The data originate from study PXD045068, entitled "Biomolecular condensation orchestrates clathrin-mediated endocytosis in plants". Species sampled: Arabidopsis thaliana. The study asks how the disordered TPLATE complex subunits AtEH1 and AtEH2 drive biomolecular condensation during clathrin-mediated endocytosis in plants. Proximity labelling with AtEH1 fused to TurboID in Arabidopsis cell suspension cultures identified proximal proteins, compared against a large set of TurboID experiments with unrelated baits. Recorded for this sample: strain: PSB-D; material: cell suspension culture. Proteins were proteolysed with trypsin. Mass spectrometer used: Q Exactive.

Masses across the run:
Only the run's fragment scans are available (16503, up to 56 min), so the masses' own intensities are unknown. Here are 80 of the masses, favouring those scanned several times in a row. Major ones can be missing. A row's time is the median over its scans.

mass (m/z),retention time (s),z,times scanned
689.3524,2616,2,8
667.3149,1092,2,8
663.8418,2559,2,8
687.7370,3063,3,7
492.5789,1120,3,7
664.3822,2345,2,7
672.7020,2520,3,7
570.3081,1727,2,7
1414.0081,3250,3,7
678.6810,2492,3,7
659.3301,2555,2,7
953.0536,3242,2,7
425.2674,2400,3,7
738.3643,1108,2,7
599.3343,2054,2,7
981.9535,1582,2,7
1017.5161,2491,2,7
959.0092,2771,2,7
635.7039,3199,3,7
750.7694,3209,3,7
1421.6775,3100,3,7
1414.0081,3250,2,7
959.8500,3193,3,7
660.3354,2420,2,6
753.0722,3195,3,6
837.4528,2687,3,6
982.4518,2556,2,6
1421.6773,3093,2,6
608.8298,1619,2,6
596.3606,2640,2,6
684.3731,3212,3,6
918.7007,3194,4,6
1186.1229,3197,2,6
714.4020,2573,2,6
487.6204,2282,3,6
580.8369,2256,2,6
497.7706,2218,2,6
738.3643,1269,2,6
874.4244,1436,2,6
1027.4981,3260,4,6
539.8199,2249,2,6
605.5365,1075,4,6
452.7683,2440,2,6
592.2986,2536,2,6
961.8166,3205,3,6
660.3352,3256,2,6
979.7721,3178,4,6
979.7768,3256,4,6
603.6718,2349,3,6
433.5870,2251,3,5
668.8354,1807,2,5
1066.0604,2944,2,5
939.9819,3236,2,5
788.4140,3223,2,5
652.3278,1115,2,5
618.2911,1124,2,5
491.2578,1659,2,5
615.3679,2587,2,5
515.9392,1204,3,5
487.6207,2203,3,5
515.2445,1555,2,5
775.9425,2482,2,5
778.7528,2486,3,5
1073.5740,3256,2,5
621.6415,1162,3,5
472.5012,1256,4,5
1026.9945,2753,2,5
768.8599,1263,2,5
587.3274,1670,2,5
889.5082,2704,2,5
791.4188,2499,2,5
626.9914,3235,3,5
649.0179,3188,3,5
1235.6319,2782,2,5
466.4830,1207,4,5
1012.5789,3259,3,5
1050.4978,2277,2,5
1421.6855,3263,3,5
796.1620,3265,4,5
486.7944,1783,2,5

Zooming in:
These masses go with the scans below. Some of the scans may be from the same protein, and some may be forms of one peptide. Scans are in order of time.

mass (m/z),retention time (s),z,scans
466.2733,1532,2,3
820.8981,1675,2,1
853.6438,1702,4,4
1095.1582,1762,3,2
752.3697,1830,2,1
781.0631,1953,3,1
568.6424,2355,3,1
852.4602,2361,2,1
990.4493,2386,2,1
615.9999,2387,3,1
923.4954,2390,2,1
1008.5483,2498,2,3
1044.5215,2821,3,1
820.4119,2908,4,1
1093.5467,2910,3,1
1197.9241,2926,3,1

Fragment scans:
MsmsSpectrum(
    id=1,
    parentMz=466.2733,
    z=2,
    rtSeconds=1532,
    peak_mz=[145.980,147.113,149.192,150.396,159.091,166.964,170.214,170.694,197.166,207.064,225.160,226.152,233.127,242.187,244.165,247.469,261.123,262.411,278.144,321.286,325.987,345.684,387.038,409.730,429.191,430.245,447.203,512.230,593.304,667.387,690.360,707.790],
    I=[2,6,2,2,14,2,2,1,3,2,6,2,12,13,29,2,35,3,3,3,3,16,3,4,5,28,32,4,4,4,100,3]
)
Assigned peaks: y_1 at 147.113, imm(W) at 159.091, b_2-NH3 at 225.160, int(PY-CO) at 233.127, b_2 at 242.187, y_2 at 244.165, int(PY) at 261.123, y_5++ at 345.684, y_6++ at 409.730, y_3 at 430.245, int(PYW) at 447.203, y_4 at 593.304, y_5 at 690.360
Top hit: LKPYWPK [very strong, 99%]

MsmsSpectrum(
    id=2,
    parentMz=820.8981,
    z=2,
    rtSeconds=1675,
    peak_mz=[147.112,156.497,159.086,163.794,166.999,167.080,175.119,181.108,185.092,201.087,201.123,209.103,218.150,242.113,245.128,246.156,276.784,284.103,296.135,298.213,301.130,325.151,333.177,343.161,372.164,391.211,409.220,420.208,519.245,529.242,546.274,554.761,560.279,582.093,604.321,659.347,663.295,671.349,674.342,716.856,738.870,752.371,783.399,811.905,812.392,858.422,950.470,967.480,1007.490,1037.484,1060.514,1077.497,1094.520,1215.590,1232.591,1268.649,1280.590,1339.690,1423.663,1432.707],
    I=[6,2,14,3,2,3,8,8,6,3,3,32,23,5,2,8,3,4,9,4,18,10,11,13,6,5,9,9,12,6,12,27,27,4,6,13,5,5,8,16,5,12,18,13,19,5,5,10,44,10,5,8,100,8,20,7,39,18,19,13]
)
Assigned peaks: y_1 at 147.112, a_2 at 181.108, int(AE) at 201.087, y_2-NH3 at 201.123, b_2 at 209.103, y_2 at 218.150, b_3 at 296.135, y_3 at 333.177, b_4-H2O at 391.211, b_4 at 409.220, y_4 at 420.208, b_9++ at 519.245, b_5 at 546.274, b_10++ at 554.761, b_6 at 674.342, y_13++ at 716.856, y_14++ at 752.371, p-H2O++ at 811.905, p-NH3++ at 812.392, y_9 at 967.480, b_9 at 1037.484, y_11 at 1232.591, b_13 at 1423.663, y_13 at 1432.707
Top hit: HASLHQYAEALSDAK [strong, 90%]

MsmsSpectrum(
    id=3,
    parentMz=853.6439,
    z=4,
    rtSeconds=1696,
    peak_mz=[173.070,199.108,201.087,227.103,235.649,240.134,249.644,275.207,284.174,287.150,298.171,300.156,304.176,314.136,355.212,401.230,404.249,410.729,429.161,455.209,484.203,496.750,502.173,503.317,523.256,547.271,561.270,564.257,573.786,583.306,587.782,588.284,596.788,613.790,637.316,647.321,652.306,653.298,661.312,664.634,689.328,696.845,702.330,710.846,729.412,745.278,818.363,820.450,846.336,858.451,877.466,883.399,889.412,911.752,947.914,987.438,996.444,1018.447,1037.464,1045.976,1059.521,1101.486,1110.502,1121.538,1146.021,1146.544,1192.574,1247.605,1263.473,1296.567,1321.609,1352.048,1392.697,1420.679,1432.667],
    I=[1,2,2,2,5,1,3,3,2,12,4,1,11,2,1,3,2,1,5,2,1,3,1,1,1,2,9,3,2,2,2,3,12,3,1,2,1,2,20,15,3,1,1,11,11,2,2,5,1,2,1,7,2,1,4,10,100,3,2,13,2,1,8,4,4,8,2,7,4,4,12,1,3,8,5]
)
Assigned peaks: int(PE-CO) at 199.108, int(EA) at 201.087, int(PE) at 227.103, b_4++ at 249.644, y_2 at 275.207, b_2-NH3 at 287.150, b_5++ at 298.171, int(AEV) at 300.156, b_2 at 304.176, int(PES) at 314.136, b_3 at 401.230, y_3 at 404.249, b_7++ at 410.729, int(PESD) at 429.161, b_9++ at 496.750, y_4 at 503.317, b_10++ at 561.270, y_10++ at 573.786, int(PEVEK) at 583.306, b_11-H2O++ at 587.782, b_11-NH3++ at 588.284, b_11++ at 596.788, b_12-H2O++ at 652.306, b_12++ at 661.312, y_18+++ at 664.634, b_13-NH3++ at 702.330, b_13++ at 710.846, y_6 at 729.412, b_7 at 820.450, y_7 at 858.451, b_8 at 877.466, y_16++ at 883.399, y_17++ at 947.914, y_18-H2O++ at 987.438, y_18++ at 996.444, y_19-NH3++ at 1037.464, y_19++ at 1045.976, y_9 at 1059.521, y_20-H2O++ at 1101.486, y_20++ at 1110.502, b_10 at 1121.538, y_21++ at 1146.021, b_11 at 1192.574, y_11 at 1247.605, y_24++ at 1296.567, b_12 at 1321.609, a_13 at 1392.697, b_13 at 1420.679, y_13 at 1432.667
Top hit: FRPPPPQGDEAEVPESDMGQTSSNEPEVEKK [very strong, 99%]

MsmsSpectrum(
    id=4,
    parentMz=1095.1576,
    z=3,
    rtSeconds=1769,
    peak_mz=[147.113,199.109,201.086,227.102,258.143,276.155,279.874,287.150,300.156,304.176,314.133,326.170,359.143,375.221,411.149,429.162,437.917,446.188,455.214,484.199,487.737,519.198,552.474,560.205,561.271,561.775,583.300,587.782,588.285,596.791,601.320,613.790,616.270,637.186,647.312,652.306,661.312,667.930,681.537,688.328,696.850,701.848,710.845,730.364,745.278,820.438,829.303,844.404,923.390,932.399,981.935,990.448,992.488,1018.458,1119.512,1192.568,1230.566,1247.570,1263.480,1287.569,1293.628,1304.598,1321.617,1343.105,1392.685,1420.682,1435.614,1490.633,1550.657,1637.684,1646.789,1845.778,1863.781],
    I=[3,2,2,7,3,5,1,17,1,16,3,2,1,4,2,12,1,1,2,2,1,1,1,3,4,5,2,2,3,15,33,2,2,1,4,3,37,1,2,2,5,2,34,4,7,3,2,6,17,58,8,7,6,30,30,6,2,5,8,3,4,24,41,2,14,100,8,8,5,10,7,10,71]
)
Relative to scan 3, this peptide measures about 128.10 Da lighter. Shared peaks include scan 3's b_7, b_10++, b_11, b_11++, b_12, b_12++, b_13 and b_13++. Moved by the same mass: scan 3's y_2 to 147.113 (y_1 here), y_3 to 276.155 (y_2 here), y_4 to 375.221 (y_3 here), y_6 to 601.320 (y_5 here), y_7 to 730.364 (y_6 here).
Assigned peaks: y_1 at 147.113, int(PE-CO) at 199.109, int(EA) at 201.086, int(PE) at 227.102, y_2-H2O at 258.143, y_2 at 276.155, b_2-NH3 at 287.150, int(AEV) at 300.156, b_2 at 304.176, int(PES) at 314.133, int(EVP) at 326.170, y_3 at 375.221, int(PESD) at 429.162, int(EVPE) at 455.214, b_9-H2O++ at 487.737, int(PESDM) at 560.205, b_10++ at 561.271, y_5-H2O at 583.300, b_11-H2O++ at 587.782, b_11-NH3++ at 588.285, b_11++ at 596.791, y_5 at 601.320, b_12-H2O++ at 652.306, b_12++ at 661.312, b_13-H2O++ at 701.848, b_13++ at 710.845, y_6 at 730.364, b_7 at 820.438, y_7 at 844.404, y_17-H2O++ at 923.390, y_17++ at 932.399, y_18++ at 981.935, b_18++ at 990.448, b_9 at 992.488, y_9 at 1018.458, y_10 at 1119.512, b_11 at 1192.568, y_11-NH3 at 1230.566, y_11 at 1247.570, y_12-NH3 at 1287.569, a_12 at 1293.628, y_12 at 1304.598, b_12 at 1321.617, a_13 at 1392.685, b_13 at 1420.682, y_13 at 1435.614, y_28++ at 1490.633, y_14 at 1550.657, y_15 at 1637.684, b_15 at 1646.789, y_17-H2O at 1845.778, y_17 at 1863.781
Top hit: FRPPPPQGDEAEVPESDMGQTSSNEPEVEK [very strong, 99%]

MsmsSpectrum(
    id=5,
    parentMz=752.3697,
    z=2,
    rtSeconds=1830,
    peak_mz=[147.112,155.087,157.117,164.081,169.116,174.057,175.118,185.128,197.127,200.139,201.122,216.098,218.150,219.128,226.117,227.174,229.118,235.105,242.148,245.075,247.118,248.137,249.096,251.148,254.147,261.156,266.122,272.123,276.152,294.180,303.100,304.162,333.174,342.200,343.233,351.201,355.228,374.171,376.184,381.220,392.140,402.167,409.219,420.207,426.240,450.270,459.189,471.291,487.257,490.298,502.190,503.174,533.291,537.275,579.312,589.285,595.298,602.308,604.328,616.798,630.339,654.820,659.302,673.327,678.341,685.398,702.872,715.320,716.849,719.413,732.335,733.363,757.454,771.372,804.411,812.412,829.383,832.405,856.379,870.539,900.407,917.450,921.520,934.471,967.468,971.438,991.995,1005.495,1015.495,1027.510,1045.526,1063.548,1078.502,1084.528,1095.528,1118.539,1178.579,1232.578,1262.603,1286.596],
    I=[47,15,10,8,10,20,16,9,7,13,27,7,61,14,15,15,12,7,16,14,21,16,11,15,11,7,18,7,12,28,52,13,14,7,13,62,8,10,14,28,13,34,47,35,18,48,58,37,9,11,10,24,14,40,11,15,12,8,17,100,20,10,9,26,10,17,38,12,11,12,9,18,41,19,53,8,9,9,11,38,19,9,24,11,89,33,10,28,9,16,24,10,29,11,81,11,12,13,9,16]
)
Compared with scan 2, the neutral mass is about 137.06 Da lighter. Shared peaks include scan 2's y_1, y_2, y_3, y_4, y_9, y_11 and y_13++. Moved by the same mass: that scan's b_5 to 409.219 (b_4 here), b_6 to 537.275 (b_5 here), b_9 to 900.407 (b_8 here), b_13 to 1286.596 (b_12 here).
Assigned peaks: y_1 at 147.112, y_2-H2O at 200.139, y_2-NH3 at 201.122, y_2 at 218.150, b_3-H2O at 254.147, int(AEA) at 272.123, y_3 at 333.174, a_4 at 381.220, b_4 at 409.219, y_4 at 420.207, y_5 at 533.291, b_5 at 537.275, y_6 at 604.328, y_11++ at 616.798, y_13++ at 716.849, y_7 at 733.363, b_7 at 771.372, y_8 at 804.411, b_8 at 900.407, y_9 at 967.468, y_10-NH3 at 1078.502, b_10 at 1084.528, y_10 at 1095.528, y_11 at 1232.578, b_12 at 1286.596
Top hit: ASLHQYAEALSDAK [strong, 90%]

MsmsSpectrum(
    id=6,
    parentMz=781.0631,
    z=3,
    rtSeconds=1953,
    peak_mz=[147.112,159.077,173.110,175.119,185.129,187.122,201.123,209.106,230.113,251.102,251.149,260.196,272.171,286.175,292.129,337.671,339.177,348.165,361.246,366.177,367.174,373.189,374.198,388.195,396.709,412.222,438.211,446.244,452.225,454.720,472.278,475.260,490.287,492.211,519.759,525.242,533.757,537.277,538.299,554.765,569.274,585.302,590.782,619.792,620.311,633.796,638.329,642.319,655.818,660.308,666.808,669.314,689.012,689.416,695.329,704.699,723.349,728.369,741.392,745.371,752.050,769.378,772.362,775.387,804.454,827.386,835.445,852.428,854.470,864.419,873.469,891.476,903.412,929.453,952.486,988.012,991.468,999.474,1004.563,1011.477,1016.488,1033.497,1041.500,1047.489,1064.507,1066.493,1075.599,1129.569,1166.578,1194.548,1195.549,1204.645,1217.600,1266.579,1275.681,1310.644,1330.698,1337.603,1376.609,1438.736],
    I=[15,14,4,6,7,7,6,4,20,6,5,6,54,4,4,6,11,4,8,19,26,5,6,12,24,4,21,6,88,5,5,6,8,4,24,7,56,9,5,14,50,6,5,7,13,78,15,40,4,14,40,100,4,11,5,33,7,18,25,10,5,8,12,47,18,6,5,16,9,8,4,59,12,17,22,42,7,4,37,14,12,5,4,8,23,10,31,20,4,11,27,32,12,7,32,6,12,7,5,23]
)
Assigned peaks: y_1 at 147.112, b_2 at 159.077, int(AL) at 185.129, int(SL) at 201.123, b_3 at 230.113, int(LH) at 251.149, y_2 at 260.196, int(QY) at 292.129, a_4 at 339.177, y_3 at 361.246, b_4 at 367.174, b_8++ at 388.195, b_5 at 438.211, y_8++ at 446.244, b_9++ at 452.225, y_4-H2O at 472.278, y_4 at 490.287, int(QYAE) at 492.211, b_6 at 525.242, b_10++ at 533.757, y_10++ at 538.299, b_11++ at 569.274, b_7-H2O at 620.311, b_12++ at 633.796, b_7 at 638.329, b_13-H2O++ at 660.308, b_13++ at 669.314, y_6 at 689.416, y_19+++ at 704.699, y_21+++ at 752.050, b_15++ at 769.378, b_8 at 775.387, y_7 at 804.454, y_15++ at 852.428, y_8-H2O at 873.469, y_8 at 891.476, y_17++ at 952.486, y_18++ at 988.012, y_9 at 1004.563, b_20++ at 1041.500, b_10 at 1066.493, y_10 at 1075.599, y_11 at 1204.645, b_12 at 1266.579, y_12 at 1275.681, b_13 at 1337.603, y_13 at 1438.736
Top hit: SAAHASLHQYAEALSDAKETIK [very strong, 99%]

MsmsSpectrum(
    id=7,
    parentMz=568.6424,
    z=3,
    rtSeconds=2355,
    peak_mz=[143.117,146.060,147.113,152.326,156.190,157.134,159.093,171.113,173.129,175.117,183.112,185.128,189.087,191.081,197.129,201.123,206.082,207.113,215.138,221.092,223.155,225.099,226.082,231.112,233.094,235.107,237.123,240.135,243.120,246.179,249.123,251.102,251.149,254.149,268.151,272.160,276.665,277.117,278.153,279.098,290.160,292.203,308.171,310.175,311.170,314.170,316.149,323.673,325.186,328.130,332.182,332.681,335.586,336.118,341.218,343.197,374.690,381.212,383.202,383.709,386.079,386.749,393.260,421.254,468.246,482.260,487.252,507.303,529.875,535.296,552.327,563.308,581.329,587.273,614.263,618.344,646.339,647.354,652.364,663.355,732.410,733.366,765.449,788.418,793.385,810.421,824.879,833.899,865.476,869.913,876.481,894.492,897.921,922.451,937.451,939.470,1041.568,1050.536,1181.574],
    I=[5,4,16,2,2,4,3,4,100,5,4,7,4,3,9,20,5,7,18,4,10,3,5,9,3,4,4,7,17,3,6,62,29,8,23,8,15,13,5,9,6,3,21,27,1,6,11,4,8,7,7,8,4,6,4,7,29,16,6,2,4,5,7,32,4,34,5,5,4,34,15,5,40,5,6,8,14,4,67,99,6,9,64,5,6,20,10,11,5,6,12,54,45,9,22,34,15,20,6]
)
Assigned peaks: int(LG-CO) at 143.117, y_1 at 147.113, int(LA-CO) at 157.134, int(LG) at 171.113, int(VT-CO) at 173.129, int(VT-H2O) at 183.112, int(LA) at 185.128, int(VT) at 201.123, int(AY-CO) at 207.113, a_2 at 223.155, int(AY) at 235.107, int(FE-CO) at 249.123, b_2 at 251.149, int(AVT-H2O) at 254.149, b_5++ at 268.151, int(AVT) at 272.160, int(FE) at 277.117, b_3-H2O at 290.160, b_3 at 308.171, y_2 at 310.175, int(ELA) at 314.170, b_6++ at 332.182, int(AVTA) at 343.197, y_3 at 381.212, a_4 at 393.260, b_4 at 421.254, y_4 at 482.260, a_5 at 507.303, b_5 at 535.296, y_5 at 581.329, y_6 at 652.364, b_6 at 663.355, y_7 at 765.449, b_7 at 810.421, y_8-H2O at 876.481, y_8 at 894.492, b_8 at 939.470, y_9 at 1041.568
Top hit: HLGLNQFELAVTAYK [very strong, 99%]

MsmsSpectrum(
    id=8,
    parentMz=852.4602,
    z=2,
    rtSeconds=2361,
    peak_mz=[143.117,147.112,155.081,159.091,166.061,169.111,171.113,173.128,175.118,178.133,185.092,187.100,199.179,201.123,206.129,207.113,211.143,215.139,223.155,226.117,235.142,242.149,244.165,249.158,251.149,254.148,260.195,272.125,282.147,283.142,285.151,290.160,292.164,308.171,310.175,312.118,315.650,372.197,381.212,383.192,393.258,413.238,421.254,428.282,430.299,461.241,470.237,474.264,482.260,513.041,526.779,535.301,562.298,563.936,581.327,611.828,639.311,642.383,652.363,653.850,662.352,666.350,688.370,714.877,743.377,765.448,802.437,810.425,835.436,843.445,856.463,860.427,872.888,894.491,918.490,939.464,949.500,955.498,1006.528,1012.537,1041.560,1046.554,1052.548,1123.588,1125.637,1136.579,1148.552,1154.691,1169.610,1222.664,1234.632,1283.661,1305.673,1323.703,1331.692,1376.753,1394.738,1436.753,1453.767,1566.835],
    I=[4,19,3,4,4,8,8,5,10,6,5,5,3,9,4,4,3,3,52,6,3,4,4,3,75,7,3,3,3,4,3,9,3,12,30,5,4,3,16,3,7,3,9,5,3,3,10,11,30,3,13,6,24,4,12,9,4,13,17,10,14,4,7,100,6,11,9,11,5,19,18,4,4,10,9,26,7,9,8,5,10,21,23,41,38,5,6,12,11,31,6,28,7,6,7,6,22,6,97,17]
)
Same neutral mass as scan 7, in a different charge state and at about the same time. Recurring here: scan 7's y_2, y_3, y_4, y_5, y_6, y_7, y_8 and y_9.
Assigned peaks: int(LG-CO) at 143.117, y_1 at 147.112, int(LG) at 171.113, int(VT-CO) at 173.128, int(VT) at 201.123, a_2 at 223.155, b_2 at 251.149, b_3-H2O at 290.160, y_2-H2O at 292.164, b_3 at 308.171, y_2 at 310.175, y_3 at 381.212, a_4 at 393.258, int(ELAV) at 413.238, b_4 at 421.254, int(FELA) at 461.241, b_8++ at 470.237, y_4 at 482.260, b_9++ at 526.779, b_5 at 535.301, b_10++ at 562.298, y_5 at 581.327, b_11++ at 611.828, y_6 at 652.363, b_12++ at 662.352, y_7 at 765.448, b_7 at 810.425, p-H2O++ at 843.445, y_8 at 894.491, b_8 at 939.464, y_9 at 1041.560, b_9 at 1052.548, b_10 at 1123.588, y_10 at 1169.610, b_11 at 1222.664, y_11 at 1283.661, b_12 at 1323.703, b_13 at 1394.738, y_13 at 1453.767
Top hit: HLGLNQFELAVTAYK [very strong, 99%]

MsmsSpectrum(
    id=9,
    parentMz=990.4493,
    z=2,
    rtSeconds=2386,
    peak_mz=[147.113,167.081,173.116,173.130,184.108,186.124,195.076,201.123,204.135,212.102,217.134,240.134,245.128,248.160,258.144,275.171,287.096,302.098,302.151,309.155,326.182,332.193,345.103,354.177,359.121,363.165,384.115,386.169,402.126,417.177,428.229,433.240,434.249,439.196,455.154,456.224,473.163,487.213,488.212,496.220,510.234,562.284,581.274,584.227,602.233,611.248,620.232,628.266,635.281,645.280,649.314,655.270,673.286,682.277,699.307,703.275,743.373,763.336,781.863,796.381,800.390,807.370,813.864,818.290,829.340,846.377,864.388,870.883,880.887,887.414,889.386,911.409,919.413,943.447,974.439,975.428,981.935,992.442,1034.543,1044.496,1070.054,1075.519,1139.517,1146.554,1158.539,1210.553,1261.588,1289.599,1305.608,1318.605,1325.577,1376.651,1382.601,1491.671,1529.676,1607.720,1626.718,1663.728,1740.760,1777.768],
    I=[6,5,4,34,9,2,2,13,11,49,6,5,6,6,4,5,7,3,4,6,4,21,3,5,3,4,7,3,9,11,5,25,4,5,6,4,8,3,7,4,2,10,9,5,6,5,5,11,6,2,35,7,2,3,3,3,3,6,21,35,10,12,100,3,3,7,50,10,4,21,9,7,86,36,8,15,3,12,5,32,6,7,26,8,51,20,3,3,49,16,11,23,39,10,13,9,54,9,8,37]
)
Assigned peaks: y_1 at 147.113, b_3 at 240.134, y_2 at 248.160, int(PFG) at 302.151, int(PNP) at 309.155, a_4 at 326.182, b_4 at 354.177, int(PFGD) at 417.177, int(PNPF) at 456.224, int(PFGDA) at 488.212, y_4 at 581.274, int(PFGDAF) at 635.281, y_6-CH4SO at 743.373, y_14-CH4SO++ at 781.863, y_7-CH4SO at 800.390, y_6 at 807.370, y_14++ at 813.864, y_7-H2O at 846.377, y_7 at 864.388, y_15++ at 870.883, y_16-CH4SO++ at 887.414, y_16++ at 919.413, y_8-H2O at 974.439, y_8-NH3 at 975.428, p-NH3++ at 981.935, y_8 at 992.442, y_9-CH4SO at 1075.519, y_9 at 1139.517, y_10-CH4SO at 1146.554, y_10 at 1210.553, y_11-CH4SO at 1261.588, y_12-CH4SO at 1318.605, y_11 at 1325.577, y_12 at 1382.601, y_13 at 1529.676, y_14 at 1626.718, y_15 at 1740.760
Top hit: AAPNPFGDAFQGPEM[Oxidation]WTK [very strong, 98%]
Looks chimeric with: TVGGGDDAFNTFFSETGAGK (2+), giving b_2 at 201.123, y_2 at 204.135, b_3 at 258.144, y_3 at 275.171, y_4 at 332.193, y_5 at 433.240, b_6 at 487.213, y_6 at 562.284, y_7 at 649.314, y_8 at 796.381, y_9 at 943.447, y_10 at 1044.496, y_11 at 1158.539, y_12 at 1305.608, y_13 at 1376.651, y_14 at 1491.671, y_16 at 1663.728, y_18 at 1777.768

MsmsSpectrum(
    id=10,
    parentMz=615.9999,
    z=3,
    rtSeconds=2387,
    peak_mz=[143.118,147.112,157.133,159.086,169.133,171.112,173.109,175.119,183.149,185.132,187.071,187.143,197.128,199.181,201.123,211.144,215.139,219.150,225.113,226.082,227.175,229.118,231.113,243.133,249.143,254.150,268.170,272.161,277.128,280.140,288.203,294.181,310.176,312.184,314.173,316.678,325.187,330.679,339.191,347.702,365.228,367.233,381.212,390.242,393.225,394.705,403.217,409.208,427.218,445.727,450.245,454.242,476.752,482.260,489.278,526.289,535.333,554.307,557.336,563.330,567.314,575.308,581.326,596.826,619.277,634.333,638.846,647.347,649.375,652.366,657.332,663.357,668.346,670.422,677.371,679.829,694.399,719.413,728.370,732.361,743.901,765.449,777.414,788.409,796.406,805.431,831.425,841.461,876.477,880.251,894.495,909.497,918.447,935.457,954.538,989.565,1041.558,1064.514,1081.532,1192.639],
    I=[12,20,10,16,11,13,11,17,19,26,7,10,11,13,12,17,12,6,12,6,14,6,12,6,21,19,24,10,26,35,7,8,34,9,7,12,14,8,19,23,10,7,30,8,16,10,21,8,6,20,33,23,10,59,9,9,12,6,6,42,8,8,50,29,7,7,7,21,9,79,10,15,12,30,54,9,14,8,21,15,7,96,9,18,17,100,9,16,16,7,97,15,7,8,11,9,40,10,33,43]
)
Compared with scan 8, this peptide measures about 142.07 Da heavier. The peaks in common include that scan's y_2, y_3, y_4, y_5, y_6, y_7, y_8 and y_9. Moved by the same mass: that scan's b_2 to 393.225 (b_4 here), b_3 to 450.245 (b_5 here), b_4 to 563.330 (b_6 here), b_5 to 677.371 (b_7 here), b_8 to 1081.532 (b_10 here).
Assigned peaks: int(LG-CO) at 143.118, y_1 at 147.112, int(LG) at 171.112, int(VT) at 201.123, int(EL-CO) at 215.139, int(EL) at 243.133, int(AVT-H2O) at 254.150, int(AVT) at 272.161, b_3 at 280.140, y_2 at 310.176, int(ELA) at 314.173, b_7-NH3++ at 330.679, b_7++ at 339.191, a_4 at 365.228, y_3 at 381.212, b_4 at 393.225, b_8-NH3++ at 394.705, b_8++ at 403.217, b_5 at 450.245, b_9++ at 476.752, y_4 at 482.260, a_6 at 535.333, b_6 at 563.330, y_5 at 581.326, a_7 at 649.375, y_6 at 652.366, b_7 at 677.371, y_7 at 765.449, b_8-NH3 at 788.409, b_8 at 805.431, y_8-H2O at 876.477, y_8 at 894.495, y_9 at 1041.558, b_10-NH3 at 1064.514, b_10 at 1081.532
Top hit: AAHLGLNQFELAVTAYK [very strong, 99%]

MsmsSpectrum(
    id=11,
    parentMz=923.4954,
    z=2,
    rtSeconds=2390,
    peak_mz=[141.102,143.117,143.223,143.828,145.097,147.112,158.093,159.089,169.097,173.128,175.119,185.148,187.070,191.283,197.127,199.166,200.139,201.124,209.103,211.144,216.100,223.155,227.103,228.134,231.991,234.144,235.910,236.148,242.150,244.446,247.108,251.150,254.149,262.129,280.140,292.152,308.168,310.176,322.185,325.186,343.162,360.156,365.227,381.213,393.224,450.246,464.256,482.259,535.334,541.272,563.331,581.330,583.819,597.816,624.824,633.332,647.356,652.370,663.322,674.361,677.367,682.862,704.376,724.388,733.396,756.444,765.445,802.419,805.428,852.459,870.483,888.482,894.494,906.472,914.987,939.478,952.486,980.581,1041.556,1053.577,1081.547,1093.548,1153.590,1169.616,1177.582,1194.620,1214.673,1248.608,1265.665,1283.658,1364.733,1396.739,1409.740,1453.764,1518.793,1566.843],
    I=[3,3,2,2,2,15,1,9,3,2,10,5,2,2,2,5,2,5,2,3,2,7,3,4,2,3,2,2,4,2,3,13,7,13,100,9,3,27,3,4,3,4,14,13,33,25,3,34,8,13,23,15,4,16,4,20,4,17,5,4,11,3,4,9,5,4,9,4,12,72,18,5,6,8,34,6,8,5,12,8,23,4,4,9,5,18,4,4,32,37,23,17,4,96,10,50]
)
Same neutral mass as scan 10, at another charge and at about the same time. Shared peaks include that scan's y_2, y_3, y_4, y_5, y_6, y_7, y_8 and y_9.
Assigned peaks: y_1 at 147.112, int(VT-CO) at 173.128, int(LN-CO) at 200.139, int(VT) at 201.124, int(AH) at 209.103, int(HL-CO) at 223.155, int(LN) at 228.134, int(HL) at 251.150, b_3-H2O at 262.129, b_3 at 280.140, int(HLG) at 308.168, y_2 at 310.176, int(AHL) at 322.185, a_4 at 365.227, y_3 at 381.213, b_4 at 393.224, b_5 at 450.246, y_4-H2O at 464.256, y_4 at 482.259, a_6 at 535.334, b_10++ at 541.272, b_6 at 563.331, y_5 at 581.330, b_11++ at 597.816, b_12-NH3++ at 624.824, b_12++ at 633.332, y_6 at 652.370, b_13-NH3++ at 674.361, b_7 at 677.367, b_13++ at 682.862, b_14-H2O++ at 724.388, b_14++ at 733.396, y_7 at 765.445, b_8 at 805.428, y_15++ at 852.459, y_8 at 894.494, p-NH3++ at 914.987, b_9 at 952.486, y_9 at 1041.556, b_10 at 1081.547, y_10 at 1169.616, b_11-NH3 at 1177.582, b_11 at 1194.620, b_12 at 1265.665, y_11 at 1283.658, b_13 at 1364.733, y_12 at 1396.739, y_13 at 1453.764, b_15-H2O at 1518.793, y_14 at 1566.843
Top hit: AAHLGLNQFELAVTAYK [very strong, 99%]

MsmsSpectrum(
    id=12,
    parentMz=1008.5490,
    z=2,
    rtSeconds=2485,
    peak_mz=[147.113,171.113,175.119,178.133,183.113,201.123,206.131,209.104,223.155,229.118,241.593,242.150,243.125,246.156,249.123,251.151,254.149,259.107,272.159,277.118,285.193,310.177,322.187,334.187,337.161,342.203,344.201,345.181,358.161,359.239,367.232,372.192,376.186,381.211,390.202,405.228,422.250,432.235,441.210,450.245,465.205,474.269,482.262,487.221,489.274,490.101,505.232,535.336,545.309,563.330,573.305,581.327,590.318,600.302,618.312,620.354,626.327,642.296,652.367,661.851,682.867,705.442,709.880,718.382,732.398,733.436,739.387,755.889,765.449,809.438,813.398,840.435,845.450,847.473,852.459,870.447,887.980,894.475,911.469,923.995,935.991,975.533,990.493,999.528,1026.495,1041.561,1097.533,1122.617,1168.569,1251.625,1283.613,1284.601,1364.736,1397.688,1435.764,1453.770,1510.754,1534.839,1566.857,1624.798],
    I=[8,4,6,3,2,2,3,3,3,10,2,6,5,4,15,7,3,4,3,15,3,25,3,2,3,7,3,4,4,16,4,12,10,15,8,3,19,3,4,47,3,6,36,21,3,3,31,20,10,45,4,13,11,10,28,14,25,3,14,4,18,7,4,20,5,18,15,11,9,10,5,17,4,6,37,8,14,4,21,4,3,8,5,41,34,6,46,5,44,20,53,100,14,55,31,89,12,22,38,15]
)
Against scan 10, this peptide measures about 170.11 Da heavier. Shared peaks include scan 10's y_1, y_2, y_3, y_4, y_5, y_6, y_7 and y_9. Shifted by that mass: scan 10's b_3 to 450.245 (b_5 here), b_4 to 563.330 (b_6 here), b_5 to 620.354 (b_7 here), b_6 to 733.436 (b_8 here), b_7 to 847.473 (b_9 here).
Assigned peaks: y_1 at 147.113, b_2 at 171.113, int(VT-H2O) at 183.113, int(VT) at 201.123, int(AH) at 209.104, int(HL-CO) at 223.155, b_3 at 242.150, int(HL) at 251.151, int(AVT-H2O) at 254.149, int(AVT) at 272.159, y_2 at 310.177, int(AHL) at 322.187, int(GAAH) at 337.161, y_3 at 381.211, a_5 at 422.250, b_5-H2O at 432.235, b_5 at 450.245, y_4 at 482.262, a_6 at 535.336, b_6 at 563.330, y_5 at 581.327, b_7 at 620.354, b_12++ at 626.327, y_6 at 652.367, b_13++ at 682.867, a_8 at 705.442, b_14-NH3++ at 709.880, b_14++ at 718.382, b_8 at 733.436, y_7 at 765.449, b_16-H2O++ at 809.438, b_17-NH3++ at 845.450, b_9 at 847.473, y_15++ at 852.459, y_16++ at 887.980, b_10 at 975.533, y_9 at 1041.561, b_11 at 1122.617, b_13 at 1364.736, b_14 at 1435.764, y_13 at 1453.770, b_15 at 1534.839, y_14 at 1566.857
Top hit: LGAAHLGLNQFELAVTAYK [very strong, 99%]
Looks chimeric with: EFLDLIDAADATGHADIAR (2+), giving y_1 at 175.119, y_2 at 246.156, b_2 at 277.118, y_3 at 359.239, b_3 at 390.202, y_4 at 474.269, b_4 at 505.232, b_5 at 618.312, y_7 at 739.387, y_8 at 840.435, y_9 at 911.469, y_10 at 1026.495, y_11 at 1097.533, y_12 at 1168.569, y_16 at 1624.798

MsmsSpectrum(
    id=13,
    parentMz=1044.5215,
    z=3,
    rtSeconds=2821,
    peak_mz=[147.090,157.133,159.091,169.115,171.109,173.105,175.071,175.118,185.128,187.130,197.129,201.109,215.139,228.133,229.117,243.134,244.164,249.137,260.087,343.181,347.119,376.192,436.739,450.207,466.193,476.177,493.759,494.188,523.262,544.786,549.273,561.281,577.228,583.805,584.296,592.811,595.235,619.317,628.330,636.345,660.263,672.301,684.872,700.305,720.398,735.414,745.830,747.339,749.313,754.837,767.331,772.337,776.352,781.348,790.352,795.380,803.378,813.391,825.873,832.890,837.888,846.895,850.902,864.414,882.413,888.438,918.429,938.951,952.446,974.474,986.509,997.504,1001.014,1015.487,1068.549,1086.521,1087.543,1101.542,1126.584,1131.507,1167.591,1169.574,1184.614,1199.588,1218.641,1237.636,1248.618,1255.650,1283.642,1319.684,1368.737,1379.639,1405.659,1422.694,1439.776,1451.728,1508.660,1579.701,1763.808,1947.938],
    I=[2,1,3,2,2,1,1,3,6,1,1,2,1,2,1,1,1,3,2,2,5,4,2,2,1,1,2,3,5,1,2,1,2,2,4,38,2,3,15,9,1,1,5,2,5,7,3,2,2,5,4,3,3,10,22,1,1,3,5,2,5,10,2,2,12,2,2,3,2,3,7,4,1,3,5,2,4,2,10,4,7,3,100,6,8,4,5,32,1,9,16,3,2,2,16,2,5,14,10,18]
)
Assigned peaks: int(AI-CO) at 157.133, b_2 at 175.071, y_1 at 175.118, int(AI) at 185.128, int(IN) at 228.133, int(SGD) at 260.087, b_4 at 347.119, y_3 at 376.192, y_7++ at 436.739, int(PTNH) at 450.207, a_5 at 466.193, b_5-H2O at 476.177, y_8++ at 493.759, b_5 at 494.188, y_4 at 523.262, int(PTNHV) at 549.273, b_6-H2O at 577.228, y_10-H2O++ at 583.805, y_10-NH3++ at 584.296, y_10++ at 592.811, b_6 at 595.235, y_5-NH3 at 619.317, y_11++ at 628.330, y_5 at 636.345, y_12++ at 684.872, y_6 at 735.414, b_14-H2O++ at 745.830, b_8-H2O at 749.313, b_14++ at 754.837, b_15-H2O++ at 781.348, b_15++ at 790.352, b_16-H2O++ at 837.888, b_16++ at 846.895, b_17++ at 882.413, b_18++ at 938.951, b_19++ at 974.474, y_8 at 986.509, y_20++ at 1126.584, b_11 at 1131.507, y_10-NH3 at 1167.591, y_10 at 1184.614, y_22++ at 1218.641, y_11-H2O at 1237.636, b_24++ at 1248.618, y_11 at 1255.650, y_24++ at 1319.684, y_12 at 1368.737, y_13 at 1439.776, b_14 at 1508.660, b_15 at 1579.701, b_17 at 1763.808, b_19 at 1947.938
Top hit: SSGDFTTAINHFTEAIALAPTNHVLFSNR [very strong, 99%]

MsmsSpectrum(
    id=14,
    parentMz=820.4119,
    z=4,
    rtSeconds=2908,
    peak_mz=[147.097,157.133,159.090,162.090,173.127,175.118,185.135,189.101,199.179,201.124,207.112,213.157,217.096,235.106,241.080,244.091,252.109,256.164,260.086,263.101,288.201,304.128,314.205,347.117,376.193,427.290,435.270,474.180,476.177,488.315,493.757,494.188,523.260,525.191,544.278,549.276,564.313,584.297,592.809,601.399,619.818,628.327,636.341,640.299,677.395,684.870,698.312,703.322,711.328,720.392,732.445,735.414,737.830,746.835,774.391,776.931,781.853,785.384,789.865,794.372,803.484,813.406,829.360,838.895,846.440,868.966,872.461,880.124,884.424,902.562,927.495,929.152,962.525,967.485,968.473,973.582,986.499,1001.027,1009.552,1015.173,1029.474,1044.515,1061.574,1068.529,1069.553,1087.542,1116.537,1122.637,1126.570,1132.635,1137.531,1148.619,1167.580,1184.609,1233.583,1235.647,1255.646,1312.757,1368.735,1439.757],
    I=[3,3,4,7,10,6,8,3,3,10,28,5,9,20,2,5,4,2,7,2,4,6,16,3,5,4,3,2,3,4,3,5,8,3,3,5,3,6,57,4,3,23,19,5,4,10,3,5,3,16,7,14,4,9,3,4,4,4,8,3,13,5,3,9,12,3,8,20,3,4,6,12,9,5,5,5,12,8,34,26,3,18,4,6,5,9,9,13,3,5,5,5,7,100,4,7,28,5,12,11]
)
Compared with scan 13, the neutral mass is about 147.08 Da heavier. Recurring here: scan 13's y_10, y_10++, y_11, y_11++, y_12, y_12++, y_13 and y_20++. Shifted by that mass: scan 13's b_4 to 494.188 (b_5 here).
Assigned peaks: y_1 at 175.118, a_2 at 207.112, int(VL) at 213.157, b_2-H2O at 217.096, b_2 at 235.106, int(NH) at 252.109, int(AIA) at 256.164, int(SGD) at 260.086, int(DF) at 263.101, b_3-H2O at 304.128, int(SSGD) at 347.117, y_3 at 376.193, b_5-H2O at 476.177, y_8++ at 493.757, b_5 at 494.188, y_4 at 523.260, y_9++ at 544.278, int(PTNHV) at 549.276, y_10-NH3++ at 584.297, y_10++ at 592.809, y_11-NH3++ at 619.818, y_11++ at 628.327, y_5 at 636.341, y_12++ at 684.870, y_13++ at 720.392, y_6 at 735.414, y_14++ at 776.931, y_23+++ at 846.440, y_7 at 872.461, y_24+++ at 880.124, y_17++ at 927.495, y_25+++ at 929.152, y_26+++ at 967.485, b_27+++ at 968.473, y_8 at 986.499, y_18++ at 1001.027, y_29+++ at 1044.515, y_19++ at 1069.553, b_21-H2O++ at 1087.542, y_20++ at 1126.570, y_10-NH3 at 1167.580, y_10 at 1184.609, y_11 at 1255.646, y_12 at 1368.735, y_13 at 1439.757
Top hit: FSSGDFTTAINHFTEAIALAPTNHVLFSNR [very strong, 99%]

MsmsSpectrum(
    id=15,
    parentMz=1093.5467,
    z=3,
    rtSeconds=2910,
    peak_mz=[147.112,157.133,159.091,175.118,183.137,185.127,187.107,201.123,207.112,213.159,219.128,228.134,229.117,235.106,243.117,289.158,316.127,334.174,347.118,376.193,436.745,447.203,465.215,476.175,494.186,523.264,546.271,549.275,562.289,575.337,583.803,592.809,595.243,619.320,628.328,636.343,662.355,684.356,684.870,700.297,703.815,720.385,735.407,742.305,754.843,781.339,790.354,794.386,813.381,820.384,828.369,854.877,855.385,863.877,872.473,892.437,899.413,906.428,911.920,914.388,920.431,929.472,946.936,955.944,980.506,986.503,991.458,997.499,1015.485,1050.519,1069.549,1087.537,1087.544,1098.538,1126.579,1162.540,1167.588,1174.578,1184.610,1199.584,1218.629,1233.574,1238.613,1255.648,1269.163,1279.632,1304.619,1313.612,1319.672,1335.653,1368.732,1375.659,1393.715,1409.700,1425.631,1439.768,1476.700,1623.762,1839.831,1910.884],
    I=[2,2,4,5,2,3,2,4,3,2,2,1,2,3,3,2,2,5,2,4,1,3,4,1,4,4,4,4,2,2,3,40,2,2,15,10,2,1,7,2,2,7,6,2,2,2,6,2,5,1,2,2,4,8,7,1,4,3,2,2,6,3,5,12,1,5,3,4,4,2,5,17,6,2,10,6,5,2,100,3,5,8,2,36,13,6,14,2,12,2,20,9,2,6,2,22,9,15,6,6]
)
Same neutral mass as scan 14, at another charge and at about the same time. Shared peaks include that scan's y_11, y_11++, y_12, y_12++, y_13, y_13++, y_19++ and y_20++.
Assigned peaks: int(AI-CO) at 157.133, y_1 at 175.118, int(AI) at 185.127, a_2 at 207.112, int(VL) at 213.159, int(IN) at 228.134, b_2 at 235.106, y_2 at 289.158, int(SSGD) at 347.118, y_3 at 376.193, y_7++ at 436.745, b_5-H2O at 476.175, b_5 at 494.186, y_4 at 523.264, int(PTNHV) at 549.275, y_10-H2O++ at 583.803, y_10++ at 592.809, y_5-NH3 at 619.320, y_11++ at 628.328, y_5 at 636.343, int(PTNHVL) at 662.355, y_12++ at 684.870, y_13++ at 720.385, y_6 at 735.407, b_7 at 742.305, b_14-H2O++ at 754.843, b_15++ at 828.369, b_16-H2O++ at 854.877, b_16-NH3++ at 855.385, b_16++ at 863.877, y_7 at 872.473, b_17-NH3++ at 911.920, b_9 at 914.388, b_17++ at 920.431, b_18-H2O++ at 946.936, b_18++ at 955.944, y_8 at 986.503, y_19++ at 1069.549, b_21-H2O++ at 1087.537, y_9 at 1087.544, y_20++ at 1126.579, y_10-NH3 at 1167.588, y_10 at 1184.610, y_22++ at 1218.629, y_11-NH3 at 1238.613, y_11 at 1255.648, y_23++ at 1269.163, b_25-NH3++ at 1313.612, y_24++ at 1319.672, y_12 at 1368.732, b_13 at 1425.631, y_13 at 1439.768, b_17 at 1839.831, b_18 at 1910.884
Top hit: FSSGDFTTAINHFTEAIALAPTNHVLFSNR [very strong, 99%]

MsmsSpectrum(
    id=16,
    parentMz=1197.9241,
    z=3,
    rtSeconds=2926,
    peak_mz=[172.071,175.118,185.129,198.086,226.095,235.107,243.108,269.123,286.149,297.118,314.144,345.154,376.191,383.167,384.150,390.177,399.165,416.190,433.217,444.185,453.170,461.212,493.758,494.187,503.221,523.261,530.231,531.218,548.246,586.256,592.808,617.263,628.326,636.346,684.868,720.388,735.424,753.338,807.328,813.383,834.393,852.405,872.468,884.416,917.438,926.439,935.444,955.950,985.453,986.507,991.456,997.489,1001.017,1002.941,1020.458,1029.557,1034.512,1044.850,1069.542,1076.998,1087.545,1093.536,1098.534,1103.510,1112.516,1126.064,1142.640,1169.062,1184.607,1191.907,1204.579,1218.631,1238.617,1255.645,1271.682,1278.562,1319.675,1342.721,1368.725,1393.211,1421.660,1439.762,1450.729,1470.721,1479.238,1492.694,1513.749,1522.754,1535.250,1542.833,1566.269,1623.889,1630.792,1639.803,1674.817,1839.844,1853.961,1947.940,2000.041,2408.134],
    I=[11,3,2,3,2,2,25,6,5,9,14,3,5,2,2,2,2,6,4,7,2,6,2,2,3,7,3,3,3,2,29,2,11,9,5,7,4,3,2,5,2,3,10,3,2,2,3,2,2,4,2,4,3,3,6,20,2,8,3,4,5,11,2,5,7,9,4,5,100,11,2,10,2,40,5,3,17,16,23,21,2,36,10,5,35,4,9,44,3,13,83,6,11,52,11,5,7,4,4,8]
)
Relative to scan 14, this peptide measures about 313.13 Da heavier. Shared peaks include that scan's y_11, y_11++, y_12, y_12++, y_13, y_13++, y_18++ and y_19++. Moved by the same mass: that scan's b_2 to 548.246 (b_6 here), b_5 to 807.328 (b_9 here).
Assigned peaks: b_2 at 172.071, y_1 at 175.118, int(FS) at 235.107, b_3 at 243.108, a_4 at 286.149, b_4-NH3 at 297.118, b_4 at 314.144, y_3 at 376.191, a_5 at 433.217, b_5-NH3 at 444.185, b_5 at 461.212, y_8++ at 493.758, y_4 at 523.261, b_6-H2O at 530.231, b_6-NH3 at 531.218, b_6 at 548.246, y_10++ at 592.808, b_7-H2O at 617.263, y_11++ at 628.326, y_5 at 636.346, y_12++ at 684.868, y_13++ at 720.388, b_9 at 807.328, y_7 at 872.468, y_8 at 986.507, y_18++ at 1001.017, b_20++ at 1020.458, y_19++ at 1069.542, b_21++ at 1076.998, y_9 at 1087.545, b_22-H2O++ at 1103.510, b_22++ at 1112.516, b_23++ at 1169.062, y_10 at 1184.607, p-H2O+++ at 1191.907, b_24++ at 1204.579, y_22++ at 1218.631, y_11-NH3 at 1238.617, y_11 at 1255.645, y_24++ at 1319.675, y_12 at 1368.725, y_25++ at 1393.211, y_13 at 1439.762, y_26++ at 1450.729, y_27-NH3++ at 1470.721, y_27++ at 1479.238, y_28-H2O++ at 1513.749, y_28++ at 1522.754, b_30++ at 1535.250, y_29++ at 1566.269, y_15 at 1623.889, y_30-H2O++ at 1630.792, y_30++ at 1639.803, y_17 at 1853.961, b_24 at 2408.134
Top hit: GNAAFSSGDFTTAINHFTEAIALAPTNHVLFSNR [very strong, 99%]

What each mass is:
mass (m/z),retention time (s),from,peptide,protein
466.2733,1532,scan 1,LKPYWPK,HOP1
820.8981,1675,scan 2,HASLHQYAEALSDAK,HOP1
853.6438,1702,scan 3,FRPPPPQGDEAEVPESDMGQTSSNEPEVEKK,a variant or close relative of HOP1
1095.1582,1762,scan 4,FRPPPPQGDEAEVPESDMGQTSSNEPEVEK,a variant or close relative of HOP1
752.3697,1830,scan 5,ASLHQYAEALSDAK,HOP1
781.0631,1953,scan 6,SAAHASLHQYAEALSDAKETIK,HOP1
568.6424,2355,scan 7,HLGLNQFELAVTAYK,HOP1
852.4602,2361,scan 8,HLGLNQFELAVTAYK,HOP1
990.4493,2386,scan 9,AAPNPFGDAFQGPEM[Oxidation]WTK,HOP1
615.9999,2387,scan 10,AAHLGLNQFELAVTAYK,HOP1
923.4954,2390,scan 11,AAHLGLNQFELAVTAYK,HOP1
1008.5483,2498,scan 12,LGAAHLGLNQFELAVTAYK,HOP1
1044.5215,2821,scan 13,SSGDFTTAINHFTEAIALAPTNHVLFSNR,HOP1
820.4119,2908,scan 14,FSSGDFTTAINHFTEAIALAPTNHVLFSNR,HOP1
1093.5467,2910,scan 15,FSSGDFTTAINHFTEAIALAPTNHVLFSNR,HOP1
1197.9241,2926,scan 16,GNAAFSSGDFTTAINHFTEAIALAPTNHVLFSNR,HOP1

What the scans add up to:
- Scans 1, 2, 3, 4, 5, 6, 7, 8, 9, 10, 11, 12, 13, 14, 15 and 16: 13 peptides of Hsp70-Hsp90 organizing protein 1 (HOP1, Q9LNB6) or of its close relatives.